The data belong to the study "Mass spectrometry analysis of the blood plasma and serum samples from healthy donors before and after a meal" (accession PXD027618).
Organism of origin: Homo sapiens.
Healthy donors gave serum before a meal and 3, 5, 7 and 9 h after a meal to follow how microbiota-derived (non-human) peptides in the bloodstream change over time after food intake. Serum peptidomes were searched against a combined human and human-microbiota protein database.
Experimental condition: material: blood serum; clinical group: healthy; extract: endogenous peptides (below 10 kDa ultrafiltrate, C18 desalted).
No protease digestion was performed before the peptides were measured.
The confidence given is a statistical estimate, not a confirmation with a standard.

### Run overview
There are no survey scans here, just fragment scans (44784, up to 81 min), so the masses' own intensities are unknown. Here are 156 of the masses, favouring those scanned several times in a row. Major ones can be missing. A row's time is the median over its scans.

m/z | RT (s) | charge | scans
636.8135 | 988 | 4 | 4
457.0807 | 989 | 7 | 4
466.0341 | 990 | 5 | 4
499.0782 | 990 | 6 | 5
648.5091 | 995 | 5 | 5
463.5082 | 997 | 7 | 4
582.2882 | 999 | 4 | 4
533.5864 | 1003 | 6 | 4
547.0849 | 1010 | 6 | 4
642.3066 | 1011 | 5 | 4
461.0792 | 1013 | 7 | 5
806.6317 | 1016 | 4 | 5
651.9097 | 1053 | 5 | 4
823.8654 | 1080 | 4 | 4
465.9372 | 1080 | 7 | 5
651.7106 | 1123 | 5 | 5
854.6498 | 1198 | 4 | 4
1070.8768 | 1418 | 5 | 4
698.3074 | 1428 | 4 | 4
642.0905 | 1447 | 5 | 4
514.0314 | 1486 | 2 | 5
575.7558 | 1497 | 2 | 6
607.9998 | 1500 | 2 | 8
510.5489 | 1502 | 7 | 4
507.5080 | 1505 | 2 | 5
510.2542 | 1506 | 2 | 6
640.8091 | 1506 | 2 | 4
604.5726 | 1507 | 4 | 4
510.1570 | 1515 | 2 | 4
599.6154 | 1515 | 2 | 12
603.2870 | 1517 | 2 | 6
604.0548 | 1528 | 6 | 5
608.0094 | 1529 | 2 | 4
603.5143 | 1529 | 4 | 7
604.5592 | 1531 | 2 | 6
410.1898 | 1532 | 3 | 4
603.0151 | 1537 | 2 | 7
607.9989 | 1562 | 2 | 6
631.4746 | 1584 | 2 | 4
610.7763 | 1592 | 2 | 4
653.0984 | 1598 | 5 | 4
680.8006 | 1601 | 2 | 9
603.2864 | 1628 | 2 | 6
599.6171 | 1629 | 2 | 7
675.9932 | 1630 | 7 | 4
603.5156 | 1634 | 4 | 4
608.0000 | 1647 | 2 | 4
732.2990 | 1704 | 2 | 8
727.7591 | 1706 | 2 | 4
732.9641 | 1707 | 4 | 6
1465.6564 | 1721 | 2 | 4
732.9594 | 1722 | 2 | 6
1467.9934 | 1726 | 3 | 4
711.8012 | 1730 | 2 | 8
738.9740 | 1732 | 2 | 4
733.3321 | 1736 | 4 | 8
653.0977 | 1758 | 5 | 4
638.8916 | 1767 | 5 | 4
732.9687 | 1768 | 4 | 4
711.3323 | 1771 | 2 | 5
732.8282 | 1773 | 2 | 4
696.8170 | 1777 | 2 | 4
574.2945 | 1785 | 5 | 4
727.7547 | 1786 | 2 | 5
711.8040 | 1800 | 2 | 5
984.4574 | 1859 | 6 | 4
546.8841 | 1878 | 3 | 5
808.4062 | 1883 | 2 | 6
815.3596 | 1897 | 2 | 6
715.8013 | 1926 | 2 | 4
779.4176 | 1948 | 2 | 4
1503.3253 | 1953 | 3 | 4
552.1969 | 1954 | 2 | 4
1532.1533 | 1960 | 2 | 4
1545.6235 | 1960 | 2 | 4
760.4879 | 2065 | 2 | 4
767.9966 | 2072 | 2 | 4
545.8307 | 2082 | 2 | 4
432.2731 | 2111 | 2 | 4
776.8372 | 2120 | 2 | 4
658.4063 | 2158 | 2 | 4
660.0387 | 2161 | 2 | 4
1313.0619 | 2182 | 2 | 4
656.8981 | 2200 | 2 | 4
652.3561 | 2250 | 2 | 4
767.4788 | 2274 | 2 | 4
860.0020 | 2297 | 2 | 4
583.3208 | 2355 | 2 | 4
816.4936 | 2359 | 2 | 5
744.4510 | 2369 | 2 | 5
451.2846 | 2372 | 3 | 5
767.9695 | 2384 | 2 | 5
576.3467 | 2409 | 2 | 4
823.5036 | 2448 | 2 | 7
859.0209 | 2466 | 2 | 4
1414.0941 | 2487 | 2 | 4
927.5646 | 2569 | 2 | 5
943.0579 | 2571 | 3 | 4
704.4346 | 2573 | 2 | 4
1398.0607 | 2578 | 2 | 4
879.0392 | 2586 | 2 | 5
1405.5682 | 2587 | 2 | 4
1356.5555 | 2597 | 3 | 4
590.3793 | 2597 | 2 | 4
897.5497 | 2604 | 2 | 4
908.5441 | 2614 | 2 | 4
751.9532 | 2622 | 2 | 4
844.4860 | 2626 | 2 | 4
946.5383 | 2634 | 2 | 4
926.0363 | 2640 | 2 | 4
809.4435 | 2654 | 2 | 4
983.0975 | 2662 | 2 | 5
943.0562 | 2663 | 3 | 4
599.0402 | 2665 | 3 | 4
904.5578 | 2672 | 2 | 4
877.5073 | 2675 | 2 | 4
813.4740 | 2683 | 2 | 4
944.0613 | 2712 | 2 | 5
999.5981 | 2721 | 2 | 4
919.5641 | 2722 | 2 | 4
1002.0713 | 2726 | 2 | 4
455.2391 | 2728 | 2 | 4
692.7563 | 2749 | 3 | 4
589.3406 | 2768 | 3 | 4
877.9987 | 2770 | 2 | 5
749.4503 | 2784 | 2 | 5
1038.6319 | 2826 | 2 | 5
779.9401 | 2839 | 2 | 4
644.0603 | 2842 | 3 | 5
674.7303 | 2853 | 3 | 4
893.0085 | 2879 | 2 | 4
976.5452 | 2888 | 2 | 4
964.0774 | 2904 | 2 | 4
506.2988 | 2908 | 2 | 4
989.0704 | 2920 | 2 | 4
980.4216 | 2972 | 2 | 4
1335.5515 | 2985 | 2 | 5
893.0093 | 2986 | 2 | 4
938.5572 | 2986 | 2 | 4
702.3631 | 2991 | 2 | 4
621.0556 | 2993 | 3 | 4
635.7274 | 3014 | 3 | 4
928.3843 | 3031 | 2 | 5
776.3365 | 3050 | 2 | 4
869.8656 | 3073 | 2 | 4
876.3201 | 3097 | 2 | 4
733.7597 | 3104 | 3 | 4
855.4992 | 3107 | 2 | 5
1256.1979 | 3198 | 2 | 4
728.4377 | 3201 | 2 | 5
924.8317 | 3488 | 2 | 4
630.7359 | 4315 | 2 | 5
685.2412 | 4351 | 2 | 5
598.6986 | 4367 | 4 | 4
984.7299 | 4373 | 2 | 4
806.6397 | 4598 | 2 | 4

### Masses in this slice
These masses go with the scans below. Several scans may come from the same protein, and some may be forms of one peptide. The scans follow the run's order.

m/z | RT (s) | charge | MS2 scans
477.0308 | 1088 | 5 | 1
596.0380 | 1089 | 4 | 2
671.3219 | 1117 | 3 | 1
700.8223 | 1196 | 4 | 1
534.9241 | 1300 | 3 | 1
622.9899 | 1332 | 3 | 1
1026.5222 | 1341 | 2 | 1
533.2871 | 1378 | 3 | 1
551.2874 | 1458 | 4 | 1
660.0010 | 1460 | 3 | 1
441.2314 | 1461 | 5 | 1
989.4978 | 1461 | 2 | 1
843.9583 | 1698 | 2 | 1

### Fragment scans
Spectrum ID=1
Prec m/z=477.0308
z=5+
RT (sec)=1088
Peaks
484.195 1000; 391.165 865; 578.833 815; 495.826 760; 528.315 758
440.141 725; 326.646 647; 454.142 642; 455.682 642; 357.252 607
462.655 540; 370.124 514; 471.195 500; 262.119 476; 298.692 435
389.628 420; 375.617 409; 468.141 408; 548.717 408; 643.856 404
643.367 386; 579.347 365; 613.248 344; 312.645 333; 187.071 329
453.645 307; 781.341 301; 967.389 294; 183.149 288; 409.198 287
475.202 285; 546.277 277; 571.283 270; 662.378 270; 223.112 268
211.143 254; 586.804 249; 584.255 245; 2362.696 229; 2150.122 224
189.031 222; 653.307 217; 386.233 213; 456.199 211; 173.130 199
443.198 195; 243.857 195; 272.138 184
Top candidate: RDHNEEEGEETGLRDEKPIK [0.99]
Fragment assignments: y3 = 357.252; y9++ = 528.315; y10++ = 578.833; y10+++ = 386.233; y11++ = 643.367; b2 = 272.138; b3 = 409.198; b4++ = 262.119; b5++ = 326.646; b6++ = 391.165; b7++ = 455.682; b8 = 967.389; b8++ = 484.195; b9++ = 548.717; b10++ = 613.248; y5-H2O++ = 298.692; PI-CO internal = 183.149; EG internal = 187.071; PI internal = 211.143

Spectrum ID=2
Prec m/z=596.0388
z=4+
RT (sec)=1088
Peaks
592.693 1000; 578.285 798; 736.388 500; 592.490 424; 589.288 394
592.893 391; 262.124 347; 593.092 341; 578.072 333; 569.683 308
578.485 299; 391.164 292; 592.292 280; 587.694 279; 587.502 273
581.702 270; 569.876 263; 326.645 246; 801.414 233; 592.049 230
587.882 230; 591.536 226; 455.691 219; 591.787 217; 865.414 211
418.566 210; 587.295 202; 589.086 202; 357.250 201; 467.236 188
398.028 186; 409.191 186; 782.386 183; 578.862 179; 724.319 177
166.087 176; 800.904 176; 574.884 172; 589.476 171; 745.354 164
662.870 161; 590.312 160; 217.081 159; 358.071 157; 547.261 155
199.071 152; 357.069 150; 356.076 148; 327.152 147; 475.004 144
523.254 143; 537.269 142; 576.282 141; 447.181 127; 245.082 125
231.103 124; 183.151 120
Same neutral mass as scan 1, in a different charge state and at about the same time. The peaks in common include scan 1's b3, b4++, b5++, b6++, b7++ and y3.
Top candidate: RDHNEEEGEETGLRDEKPIK [0.90]
Fragment assignments: y3 = 357.250; y13++ = 736.388; y14++ = 800.904; b3 = 409.191; b4++ = 262.124; b5++ = 326.645; b6++ = 391.164; b7++ = 455.691; b7-NH3++ = 447.181; prec-H2O++++ = 591.536; prec-NH3++++ = 591.787

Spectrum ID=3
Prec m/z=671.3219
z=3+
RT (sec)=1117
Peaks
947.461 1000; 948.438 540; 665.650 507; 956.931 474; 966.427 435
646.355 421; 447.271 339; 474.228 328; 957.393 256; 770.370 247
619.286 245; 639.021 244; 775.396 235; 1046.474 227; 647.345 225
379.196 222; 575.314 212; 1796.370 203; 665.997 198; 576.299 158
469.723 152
Top candidate: VGMGQKDSYVGDEAQSKRG [0.90]
Fragment assignments: y4 = 447.271; y6 = 646.355; y7 = 775.396; y9 = 947.461; y9++ = 474.228; y14++ = 770.370; y18++ = 956.931; b9 = 966.427; b12++ = 619.286; y7-H2O++ = 379.196; b9-H2O = 948.438; prec-NH3+++ = 665.650

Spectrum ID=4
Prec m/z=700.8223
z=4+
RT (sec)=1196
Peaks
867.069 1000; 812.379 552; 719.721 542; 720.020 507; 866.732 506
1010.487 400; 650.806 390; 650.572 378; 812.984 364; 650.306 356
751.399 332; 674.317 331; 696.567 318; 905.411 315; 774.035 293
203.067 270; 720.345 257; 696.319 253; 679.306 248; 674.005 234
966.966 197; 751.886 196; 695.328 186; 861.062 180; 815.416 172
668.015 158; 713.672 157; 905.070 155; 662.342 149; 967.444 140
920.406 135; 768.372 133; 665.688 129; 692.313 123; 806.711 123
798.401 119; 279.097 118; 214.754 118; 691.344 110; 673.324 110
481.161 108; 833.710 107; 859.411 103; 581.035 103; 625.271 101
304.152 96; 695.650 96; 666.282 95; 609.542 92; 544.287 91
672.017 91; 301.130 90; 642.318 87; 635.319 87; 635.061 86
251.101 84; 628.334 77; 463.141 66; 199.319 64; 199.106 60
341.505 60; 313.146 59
Top candidate: SDYDYHSSSEKLKERPSSREDTPS [0.90]
Fragment assignments: y3 = 304.152; y13++ = 751.399; y14++ = 815.416; y17++ = 966.966; y18++ = 1010.487; y18+++ = 674.005; y20+++ = 774.035; y21+++ = 812.379; y21++++ = 609.542; y22++++ = 650.306; y23+++ = 905.070; b2 = 203.067; b4 = 481.161; b22+++ = 866.732; b4-H2O = 463.141; prec-H2O++++ = 696.319; prec-NH3++++ = 696.567; b22+++ 13C = 867.069; y23+++ 13C = 905.411

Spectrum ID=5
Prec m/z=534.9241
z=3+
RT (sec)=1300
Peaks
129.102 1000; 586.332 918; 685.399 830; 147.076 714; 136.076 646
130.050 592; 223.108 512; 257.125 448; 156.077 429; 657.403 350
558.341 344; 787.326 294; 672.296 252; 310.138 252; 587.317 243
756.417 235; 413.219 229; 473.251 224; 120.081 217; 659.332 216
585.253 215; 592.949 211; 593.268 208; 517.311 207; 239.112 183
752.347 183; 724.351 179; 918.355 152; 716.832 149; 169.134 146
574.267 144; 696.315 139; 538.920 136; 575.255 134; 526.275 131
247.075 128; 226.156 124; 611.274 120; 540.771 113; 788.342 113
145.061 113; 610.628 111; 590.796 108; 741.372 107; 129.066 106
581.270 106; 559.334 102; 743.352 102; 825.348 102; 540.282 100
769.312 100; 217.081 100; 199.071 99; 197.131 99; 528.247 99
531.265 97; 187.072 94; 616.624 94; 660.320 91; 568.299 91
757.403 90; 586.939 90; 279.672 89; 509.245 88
Top candidate: GRTTGIVMDSGDGVTH [0.99]
Fragment assignments: y1 = 156.077; y2 = 257.125; y2++ = 129.066; y4 = 413.219; y5 = 528.247; y6 = 585.253; y7 = 672.296; y8 = 787.326; y9 = 918.355; b5 = 473.251; b6 = 586.332; b7 = 685.399; b15++ = 724.351; y2-H2O = 239.112; y8-H2O = 769.312; a6 = 558.341; a7 = 657.403

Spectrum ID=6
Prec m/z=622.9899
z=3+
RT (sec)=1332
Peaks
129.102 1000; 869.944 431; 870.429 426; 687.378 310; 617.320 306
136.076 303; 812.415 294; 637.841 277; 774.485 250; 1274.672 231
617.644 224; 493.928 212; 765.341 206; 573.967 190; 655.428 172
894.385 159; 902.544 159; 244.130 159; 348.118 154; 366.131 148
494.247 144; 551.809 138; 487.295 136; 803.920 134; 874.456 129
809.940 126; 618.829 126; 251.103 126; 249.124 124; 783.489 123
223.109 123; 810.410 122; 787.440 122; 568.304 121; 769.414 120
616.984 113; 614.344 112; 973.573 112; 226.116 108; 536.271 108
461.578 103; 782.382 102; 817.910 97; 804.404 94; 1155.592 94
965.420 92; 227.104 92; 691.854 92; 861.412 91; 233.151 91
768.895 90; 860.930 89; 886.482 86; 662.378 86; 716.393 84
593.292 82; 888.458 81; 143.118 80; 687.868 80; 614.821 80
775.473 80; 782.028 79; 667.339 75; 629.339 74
Top candidate: KDSYVGDEAQSKRGILT [0.99]
Fragment assignments: y2 = 233.151; y7 = 774.485; y8 = 902.544; y9 = 973.573; y9++ = 487.295; y10++ = 551.809; y12 = 1274.672; y12++ = 637.841; y13++ = 687.378; y14++ = 768.895; y15++ = 812.415; y16++ = 869.944; b2 = 244.130; b5 = 593.292; b7 = 765.341; b8 = 894.385; b9 = 965.420; b15++ = 817.910; b16++ = 874.456; y15-NH3++ = 803.920; y16-H2O++ = 860.930; y16-NH3++ = 861.412; b2-H2O = 226.116; b2-NH3 = 227.104; prec-H2O+++ = 616.984; prec-NH3+++ = 617.320; SY-CO internal = 223.109; SY internal = 251.103; DSY-H2O internal = 348.118; DSY internal = 366.131; imm(Y) = 136.076

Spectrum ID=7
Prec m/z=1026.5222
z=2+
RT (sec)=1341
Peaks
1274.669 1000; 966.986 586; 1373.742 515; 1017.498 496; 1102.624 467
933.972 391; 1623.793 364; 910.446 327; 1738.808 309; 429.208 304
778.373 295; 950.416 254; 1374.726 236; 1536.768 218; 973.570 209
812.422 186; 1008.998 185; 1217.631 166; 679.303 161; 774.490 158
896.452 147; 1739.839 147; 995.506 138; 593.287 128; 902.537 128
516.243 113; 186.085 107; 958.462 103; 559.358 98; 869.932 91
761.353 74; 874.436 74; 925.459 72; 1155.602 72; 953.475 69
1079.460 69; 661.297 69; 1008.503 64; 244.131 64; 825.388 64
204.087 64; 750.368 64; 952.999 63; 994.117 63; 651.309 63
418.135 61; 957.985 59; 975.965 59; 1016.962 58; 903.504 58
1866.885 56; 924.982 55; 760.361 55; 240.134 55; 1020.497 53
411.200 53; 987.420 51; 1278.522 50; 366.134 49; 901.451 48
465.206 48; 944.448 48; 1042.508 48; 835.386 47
Compared with scan 6, this peptide measures about 185.08 Da heavier. The peaks in common include scan 6's y7, y8, y9, y12, y15++ and y16++. Moved by the same mass, divided by the ion's charge: that scan's b2 to 429.208 (b4 here), b5 to 778.373 (b7 here), b7 to 950.416 (b9 here), b8 to 1079.460 (b10 here), b15++ to 910.446 (b17++ here).
Top candidate: GQKDSYVGDEAQSKRGILT [0.99]
Fragment assignments: y5 = 559.358; y7 = 774.490; y8 = 902.537; y9 = 973.570; y10 = 1102.624; y11 = 1217.631; y12 = 1274.669; y13 = 1373.742; y15++ = 812.422; y16++ = 869.932; y17++ = 933.972; b2 = 186.085; b4 = 429.208; b5 = 516.243; b6 = 679.303; b7 = 778.373; b8 = 835.386; b9 = 950.416; b10 = 1079.460; b15++ = 825.388; b17++ = 910.446; b18++ = 966.986; y17-H2O++ = 924.982; y17-NH3++ = 925.459; b4-H2O = 411.200; b6-H2O = 661.297; b7-H2O = 760.361; b7-NH3 = 761.353; b17-H2O++ = 901.451; b18-H2O++ = 957.985; b18-NH3++ = 958.462; a6 = 651.309; prec-H2O++ = 1017.498; KD internal = 244.131

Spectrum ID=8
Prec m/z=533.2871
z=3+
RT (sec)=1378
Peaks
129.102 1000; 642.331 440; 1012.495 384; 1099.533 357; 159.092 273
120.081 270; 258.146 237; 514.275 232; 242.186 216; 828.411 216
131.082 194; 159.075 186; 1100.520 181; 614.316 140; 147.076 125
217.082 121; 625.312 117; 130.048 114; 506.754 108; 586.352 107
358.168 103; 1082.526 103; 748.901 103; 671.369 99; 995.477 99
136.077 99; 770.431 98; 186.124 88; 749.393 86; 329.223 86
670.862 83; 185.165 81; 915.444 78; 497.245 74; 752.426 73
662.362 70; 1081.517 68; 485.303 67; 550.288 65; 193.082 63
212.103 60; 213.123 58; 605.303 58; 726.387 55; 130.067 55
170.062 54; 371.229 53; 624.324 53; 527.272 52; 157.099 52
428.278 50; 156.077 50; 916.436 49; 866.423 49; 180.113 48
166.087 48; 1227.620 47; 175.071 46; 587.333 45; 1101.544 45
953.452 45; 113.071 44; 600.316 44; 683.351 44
Top candidate: TGVIKSPSWQRPNQ [0.99]
Fragment assignments: y1 = 147.076; y3 = 358.168; y4 = 514.275; y5 = 642.331; y6 = 828.411; y7 = 915.444; y8 = 1012.495; y8++ = 506.754; y9 = 1099.533; y10 = 1227.620; y10++ = 614.316; y11++ = 670.862; y13++ = 748.901; b2 = 159.075; b3 = 258.146; b4 = 371.229; b6 = 586.352; b8 = 770.431; b13++ = 726.387; y1-NH3 = 130.048; y4-NH3 = 497.245; y5-NH3 = 625.312; y8-NH3 = 995.477; y9-H2O = 1081.517; y10-H2O++ = 605.303; b8-H2O = 752.426; a2 = 131.082; GV-CO internal = 129.102; GV internal = 157.099; PN internal = 212.103; IK internal = 242.186; imm(W) = 159.092; y11++ 13C = 671.369

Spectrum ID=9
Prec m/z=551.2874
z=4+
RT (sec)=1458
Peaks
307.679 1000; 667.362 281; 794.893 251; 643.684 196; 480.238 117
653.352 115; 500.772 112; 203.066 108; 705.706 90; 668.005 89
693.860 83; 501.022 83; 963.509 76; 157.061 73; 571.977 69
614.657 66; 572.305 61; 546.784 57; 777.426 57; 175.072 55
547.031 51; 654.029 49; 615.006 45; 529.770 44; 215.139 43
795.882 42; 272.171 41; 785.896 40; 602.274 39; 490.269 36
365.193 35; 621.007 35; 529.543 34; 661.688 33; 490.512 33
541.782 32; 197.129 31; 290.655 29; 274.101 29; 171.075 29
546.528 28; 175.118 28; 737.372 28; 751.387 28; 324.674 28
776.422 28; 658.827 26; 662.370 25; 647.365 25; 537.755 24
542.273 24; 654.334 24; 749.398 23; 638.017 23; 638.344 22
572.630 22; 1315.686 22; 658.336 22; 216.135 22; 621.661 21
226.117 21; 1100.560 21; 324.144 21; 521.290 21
Top candidate: SDASKKRLIEDTEDWRPR [0.99]
Fragment assignments: y1 = 175.118; y2 = 272.171; y4++ = 307.679; y5++ = 365.193; y7++ = 480.238; y8++ = 537.755; y9++ = 602.274; y10++ = 658.827; y13+++ = 571.977; y15+++ = 643.684; y16+++ = 667.362; y16++++ = 500.772; y17+++ = 705.706; b2 = 203.066; b3 = 274.101; b13++ = 737.372; b14++ = 794.893; b14-H2O++ = 785.896; a2 = 175.072; prec-H2O++++ = 546.784; prec-NH3++++ = 547.031; SK internal = 216.135; y16++++ 13C = 501.022

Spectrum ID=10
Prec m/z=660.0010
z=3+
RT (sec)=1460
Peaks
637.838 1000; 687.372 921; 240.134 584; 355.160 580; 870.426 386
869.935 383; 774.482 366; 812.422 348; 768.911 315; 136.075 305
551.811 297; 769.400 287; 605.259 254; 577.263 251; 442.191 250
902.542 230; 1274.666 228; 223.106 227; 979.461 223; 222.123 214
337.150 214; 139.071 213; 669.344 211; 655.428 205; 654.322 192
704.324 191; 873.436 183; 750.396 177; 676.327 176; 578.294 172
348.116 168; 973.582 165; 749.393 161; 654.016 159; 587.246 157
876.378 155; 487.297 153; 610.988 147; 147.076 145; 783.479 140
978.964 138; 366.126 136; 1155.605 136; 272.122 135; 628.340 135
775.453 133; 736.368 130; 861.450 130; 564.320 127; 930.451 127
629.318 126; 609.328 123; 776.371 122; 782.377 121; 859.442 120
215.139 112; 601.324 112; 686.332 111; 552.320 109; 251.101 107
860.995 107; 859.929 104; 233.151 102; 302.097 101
Against scan 7, the neutral mass is about 74.05 Da lighter. The peaks in common include that scan's y7, y8, y9, y12, y15++ and y16++. Moved by the same mass: scan 7's b4 to 355.160 (b3 here), b5 to 442.191 (b4 here), b6 to 605.259 (b5 here), b7 to 704.324 (b6 here), b9 to 876.378 (b8 here).
Top candidate: [Gln->pyro-Glu]-QKDSYVGDEAQSKRGILT [0.99]
Fragment assignments: y2 = 233.151; y7 = 774.482; y8 = 902.542; y9 = 973.582; y9++ = 487.297; y10++ = 551.811; y11++ = 609.328; y12 = 1274.666; y12++ = 637.838; y13++ = 687.372; y14++ = 768.911; y15++ = 812.422; y16++ = 869.935; b2 = 240.134; b3 = 355.160; b4 = 442.191; b5 = 605.259; b6 = 704.324; b8 = 876.378; b16++ = 873.436; y2-H2O = 215.139; y12-NH3++ = 629.318; b2-H2O = 222.123; b2-NH3 = 223.106; b3-H2O = 337.150; b5-H2O = 587.246; a5 = 577.263; a6 = 676.327; prec-NH3+++ = 654.322; SY internal = 251.101; VGD internal = 272.122; GDE internal = 302.097; DSY internal = 366.126; imm(Y) = 136.075

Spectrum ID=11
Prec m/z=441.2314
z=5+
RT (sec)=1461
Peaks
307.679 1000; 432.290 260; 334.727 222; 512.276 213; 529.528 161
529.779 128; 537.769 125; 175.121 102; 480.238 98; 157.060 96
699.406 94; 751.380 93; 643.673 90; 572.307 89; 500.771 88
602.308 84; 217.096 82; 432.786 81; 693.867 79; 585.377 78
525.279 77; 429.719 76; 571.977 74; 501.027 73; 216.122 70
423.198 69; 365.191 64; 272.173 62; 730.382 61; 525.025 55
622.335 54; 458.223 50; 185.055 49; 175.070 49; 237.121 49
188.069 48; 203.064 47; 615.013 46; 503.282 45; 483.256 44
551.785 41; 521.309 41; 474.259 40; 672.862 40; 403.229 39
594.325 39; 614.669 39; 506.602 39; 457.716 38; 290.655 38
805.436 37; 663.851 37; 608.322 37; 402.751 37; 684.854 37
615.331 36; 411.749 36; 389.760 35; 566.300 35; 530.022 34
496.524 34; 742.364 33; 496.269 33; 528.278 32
Same neutral mass as scan 9, in a different charge state and at about the same time. Shared peaks include scan 9's b2, y1, y2, y4++, y5++, y7++, y13+++ and y15+++.
Top candidate: SDASKKRLIEDTEDWRPR [0.99]
Fragment assignments: y1 = 175.121; y2 = 272.173; y4++ = 307.679; y5++ = 365.191; y6++ = 429.719; y7++ = 480.238; y13+++ = 571.977; y14+++ = 614.669; y15+++ = 643.673; b2 = 203.064; b11++ = 622.335; b12++ = 672.862; b2-H2O = 185.055; b12-H2O++ = 663.851; a2 = 175.070; y13+++ 13C = 572.307

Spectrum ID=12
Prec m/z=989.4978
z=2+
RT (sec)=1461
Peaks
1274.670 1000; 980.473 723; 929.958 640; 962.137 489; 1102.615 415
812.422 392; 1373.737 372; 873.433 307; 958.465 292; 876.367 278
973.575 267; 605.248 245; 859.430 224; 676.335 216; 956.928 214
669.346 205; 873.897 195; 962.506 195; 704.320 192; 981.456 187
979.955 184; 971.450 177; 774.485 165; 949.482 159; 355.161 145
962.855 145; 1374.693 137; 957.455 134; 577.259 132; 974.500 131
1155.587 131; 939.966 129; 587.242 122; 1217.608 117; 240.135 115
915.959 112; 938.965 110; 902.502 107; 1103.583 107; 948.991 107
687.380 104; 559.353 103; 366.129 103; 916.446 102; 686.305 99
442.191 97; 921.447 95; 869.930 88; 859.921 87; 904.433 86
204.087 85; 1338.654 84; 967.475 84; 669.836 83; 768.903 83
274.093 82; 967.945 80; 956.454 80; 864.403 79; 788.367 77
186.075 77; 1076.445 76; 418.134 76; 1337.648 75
The same neutral mass as scan 10, at another charge and at about the same time. Recurring here: that scan's b16++, y7, y9, y12, y13++, y14++, y15++ and y16++.
Top candidate: [Gln->pyro-Glu]-QKDSYVGDEAQSKRGILT [0.99]
Fragment assignments: y5 = 559.353; y7 = 774.485; y9 = 973.575; y10 = 1102.615; y12 = 1274.670; y13 = 1373.737; y13++ = 687.380; y14++ = 768.903; y15++ = 812.422; y16++ = 869.930; b2 = 240.135; b3 = 355.161; b4 = 442.191; b5 = 605.248; b6 = 704.320; b8 = 876.367; b10 = 1076.445; b14++ = 788.367; b16++ = 873.433; b17++ = 929.958; b5-H2O = 587.242; b6-H2O = 686.305; b17-NH3++ = 921.447; a5 = 577.259; prec-H2O++ = 980.473; DSY internal = 366.129

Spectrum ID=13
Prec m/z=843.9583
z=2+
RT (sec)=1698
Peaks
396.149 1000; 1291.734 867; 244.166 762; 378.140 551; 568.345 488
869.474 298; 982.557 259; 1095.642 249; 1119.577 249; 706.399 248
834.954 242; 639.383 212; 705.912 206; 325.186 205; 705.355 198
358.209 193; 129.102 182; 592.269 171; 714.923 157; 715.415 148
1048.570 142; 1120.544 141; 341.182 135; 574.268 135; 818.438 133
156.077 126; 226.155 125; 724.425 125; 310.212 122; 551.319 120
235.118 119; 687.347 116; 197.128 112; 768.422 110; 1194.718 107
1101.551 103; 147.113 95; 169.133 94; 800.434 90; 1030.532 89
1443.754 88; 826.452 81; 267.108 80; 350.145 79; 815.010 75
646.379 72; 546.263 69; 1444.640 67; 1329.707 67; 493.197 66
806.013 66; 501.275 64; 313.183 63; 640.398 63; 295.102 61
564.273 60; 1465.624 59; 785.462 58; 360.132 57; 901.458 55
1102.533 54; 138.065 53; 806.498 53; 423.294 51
Top candidate: EEHPVLLTEAPLNPK [0.99]
Fragment assignments: y1 = 147.113; y2 = 244.166; y3 = 358.209; y5 = 568.345; y6 = 639.383; y7 = 768.422; y8 = 869.474; y9 = 982.557; y10 = 1095.642; y11 = 1194.718; y12++ = 646.379; y13++ = 714.923; b3 = 396.149; b4 = 493.197; b5 = 592.269; b6 = 705.355; b7 = 818.438; b10 = 1119.577; b12 = 1329.707; b13 = 1443.754; y1-H2O = 129.102; y2-H2O = 226.155; y3-NH3 = 341.182; y5-NH3 = 551.319; y13-H2O++ = 705.912; y13-NH3++ = 706.399; b3-H2O = 378.140; b5-H2O = 574.268; b6-H2O = 687.347; b7-H2O = 800.434; b9-H2O = 1030.532; b10-H2O = 1101.551; a5 = 564.273; prec-H2O++ = 834.954; PV-CO internal = 169.133; PV internal = 197.128; HP internal = 235.118; EH internal = 267.108; PVL internal = 310.212; PLN internal = 325.186; PVLL internal = 423.294

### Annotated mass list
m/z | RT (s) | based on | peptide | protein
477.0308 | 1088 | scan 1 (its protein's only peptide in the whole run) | RDHNEEEGEETGLRDEKPIK | LRRFIP1 (rests on one peptide)
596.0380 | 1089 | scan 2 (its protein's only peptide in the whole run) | RDHNEEEGEETGLRDEKPIK | LRRFIP1 (rests on one peptide)
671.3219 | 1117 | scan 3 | VGMGQKDSYVGDEAQSKRG | ACTG1 (or a close relative)
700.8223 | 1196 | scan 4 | SDYDYHSSSEKLKERPSSREDTPS | TJP2
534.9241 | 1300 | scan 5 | GRTTGIVMDSGDGVTH | ACTG1 (or a close relative)
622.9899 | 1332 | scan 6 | KDSYVGDEAQSKRGILT | ACTG1 (or a close relative)
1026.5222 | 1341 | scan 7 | GQKDSYVGDEAQSKRGILT | ACTG1 (or a close relative)
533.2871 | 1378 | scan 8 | TGVIKSPSWQRPNQ | PDLIM5
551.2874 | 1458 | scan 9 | SDASKKRLIEDTEDWRPR | PDLIM5
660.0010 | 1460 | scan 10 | [Gln->pyro-Glu]-QKDSYVGDEAQSKRGILT | ACTG1 (or a close relative)
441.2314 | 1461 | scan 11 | SDASKKRLIEDTEDWRPR | PDLIM5
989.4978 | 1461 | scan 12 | [Gln->pyro-Glu]-QKDSYVGDEAQSKRGILT | ACTG1 (or a close relative)
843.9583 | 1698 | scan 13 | EEHPVLLTEAPLNPK | ACTG1 (or a close relative)

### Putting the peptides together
- Scans 3, 5, 6, 7, 10, 12 and 13: 6 peptides of Actin, cytoplasmic 2 (ACTG1, P63261). These scans cover residues 45-66, 99-113 and 146-161 of its 375 residues. Each could also come from a close relative.
- Scans 8, 9 and 11: 2 peptides of PDZ and LIM domain protein 5 (PDLIM5, Q96HC4). These scans cover residues 257-274 and 355-368 of its 596 residues.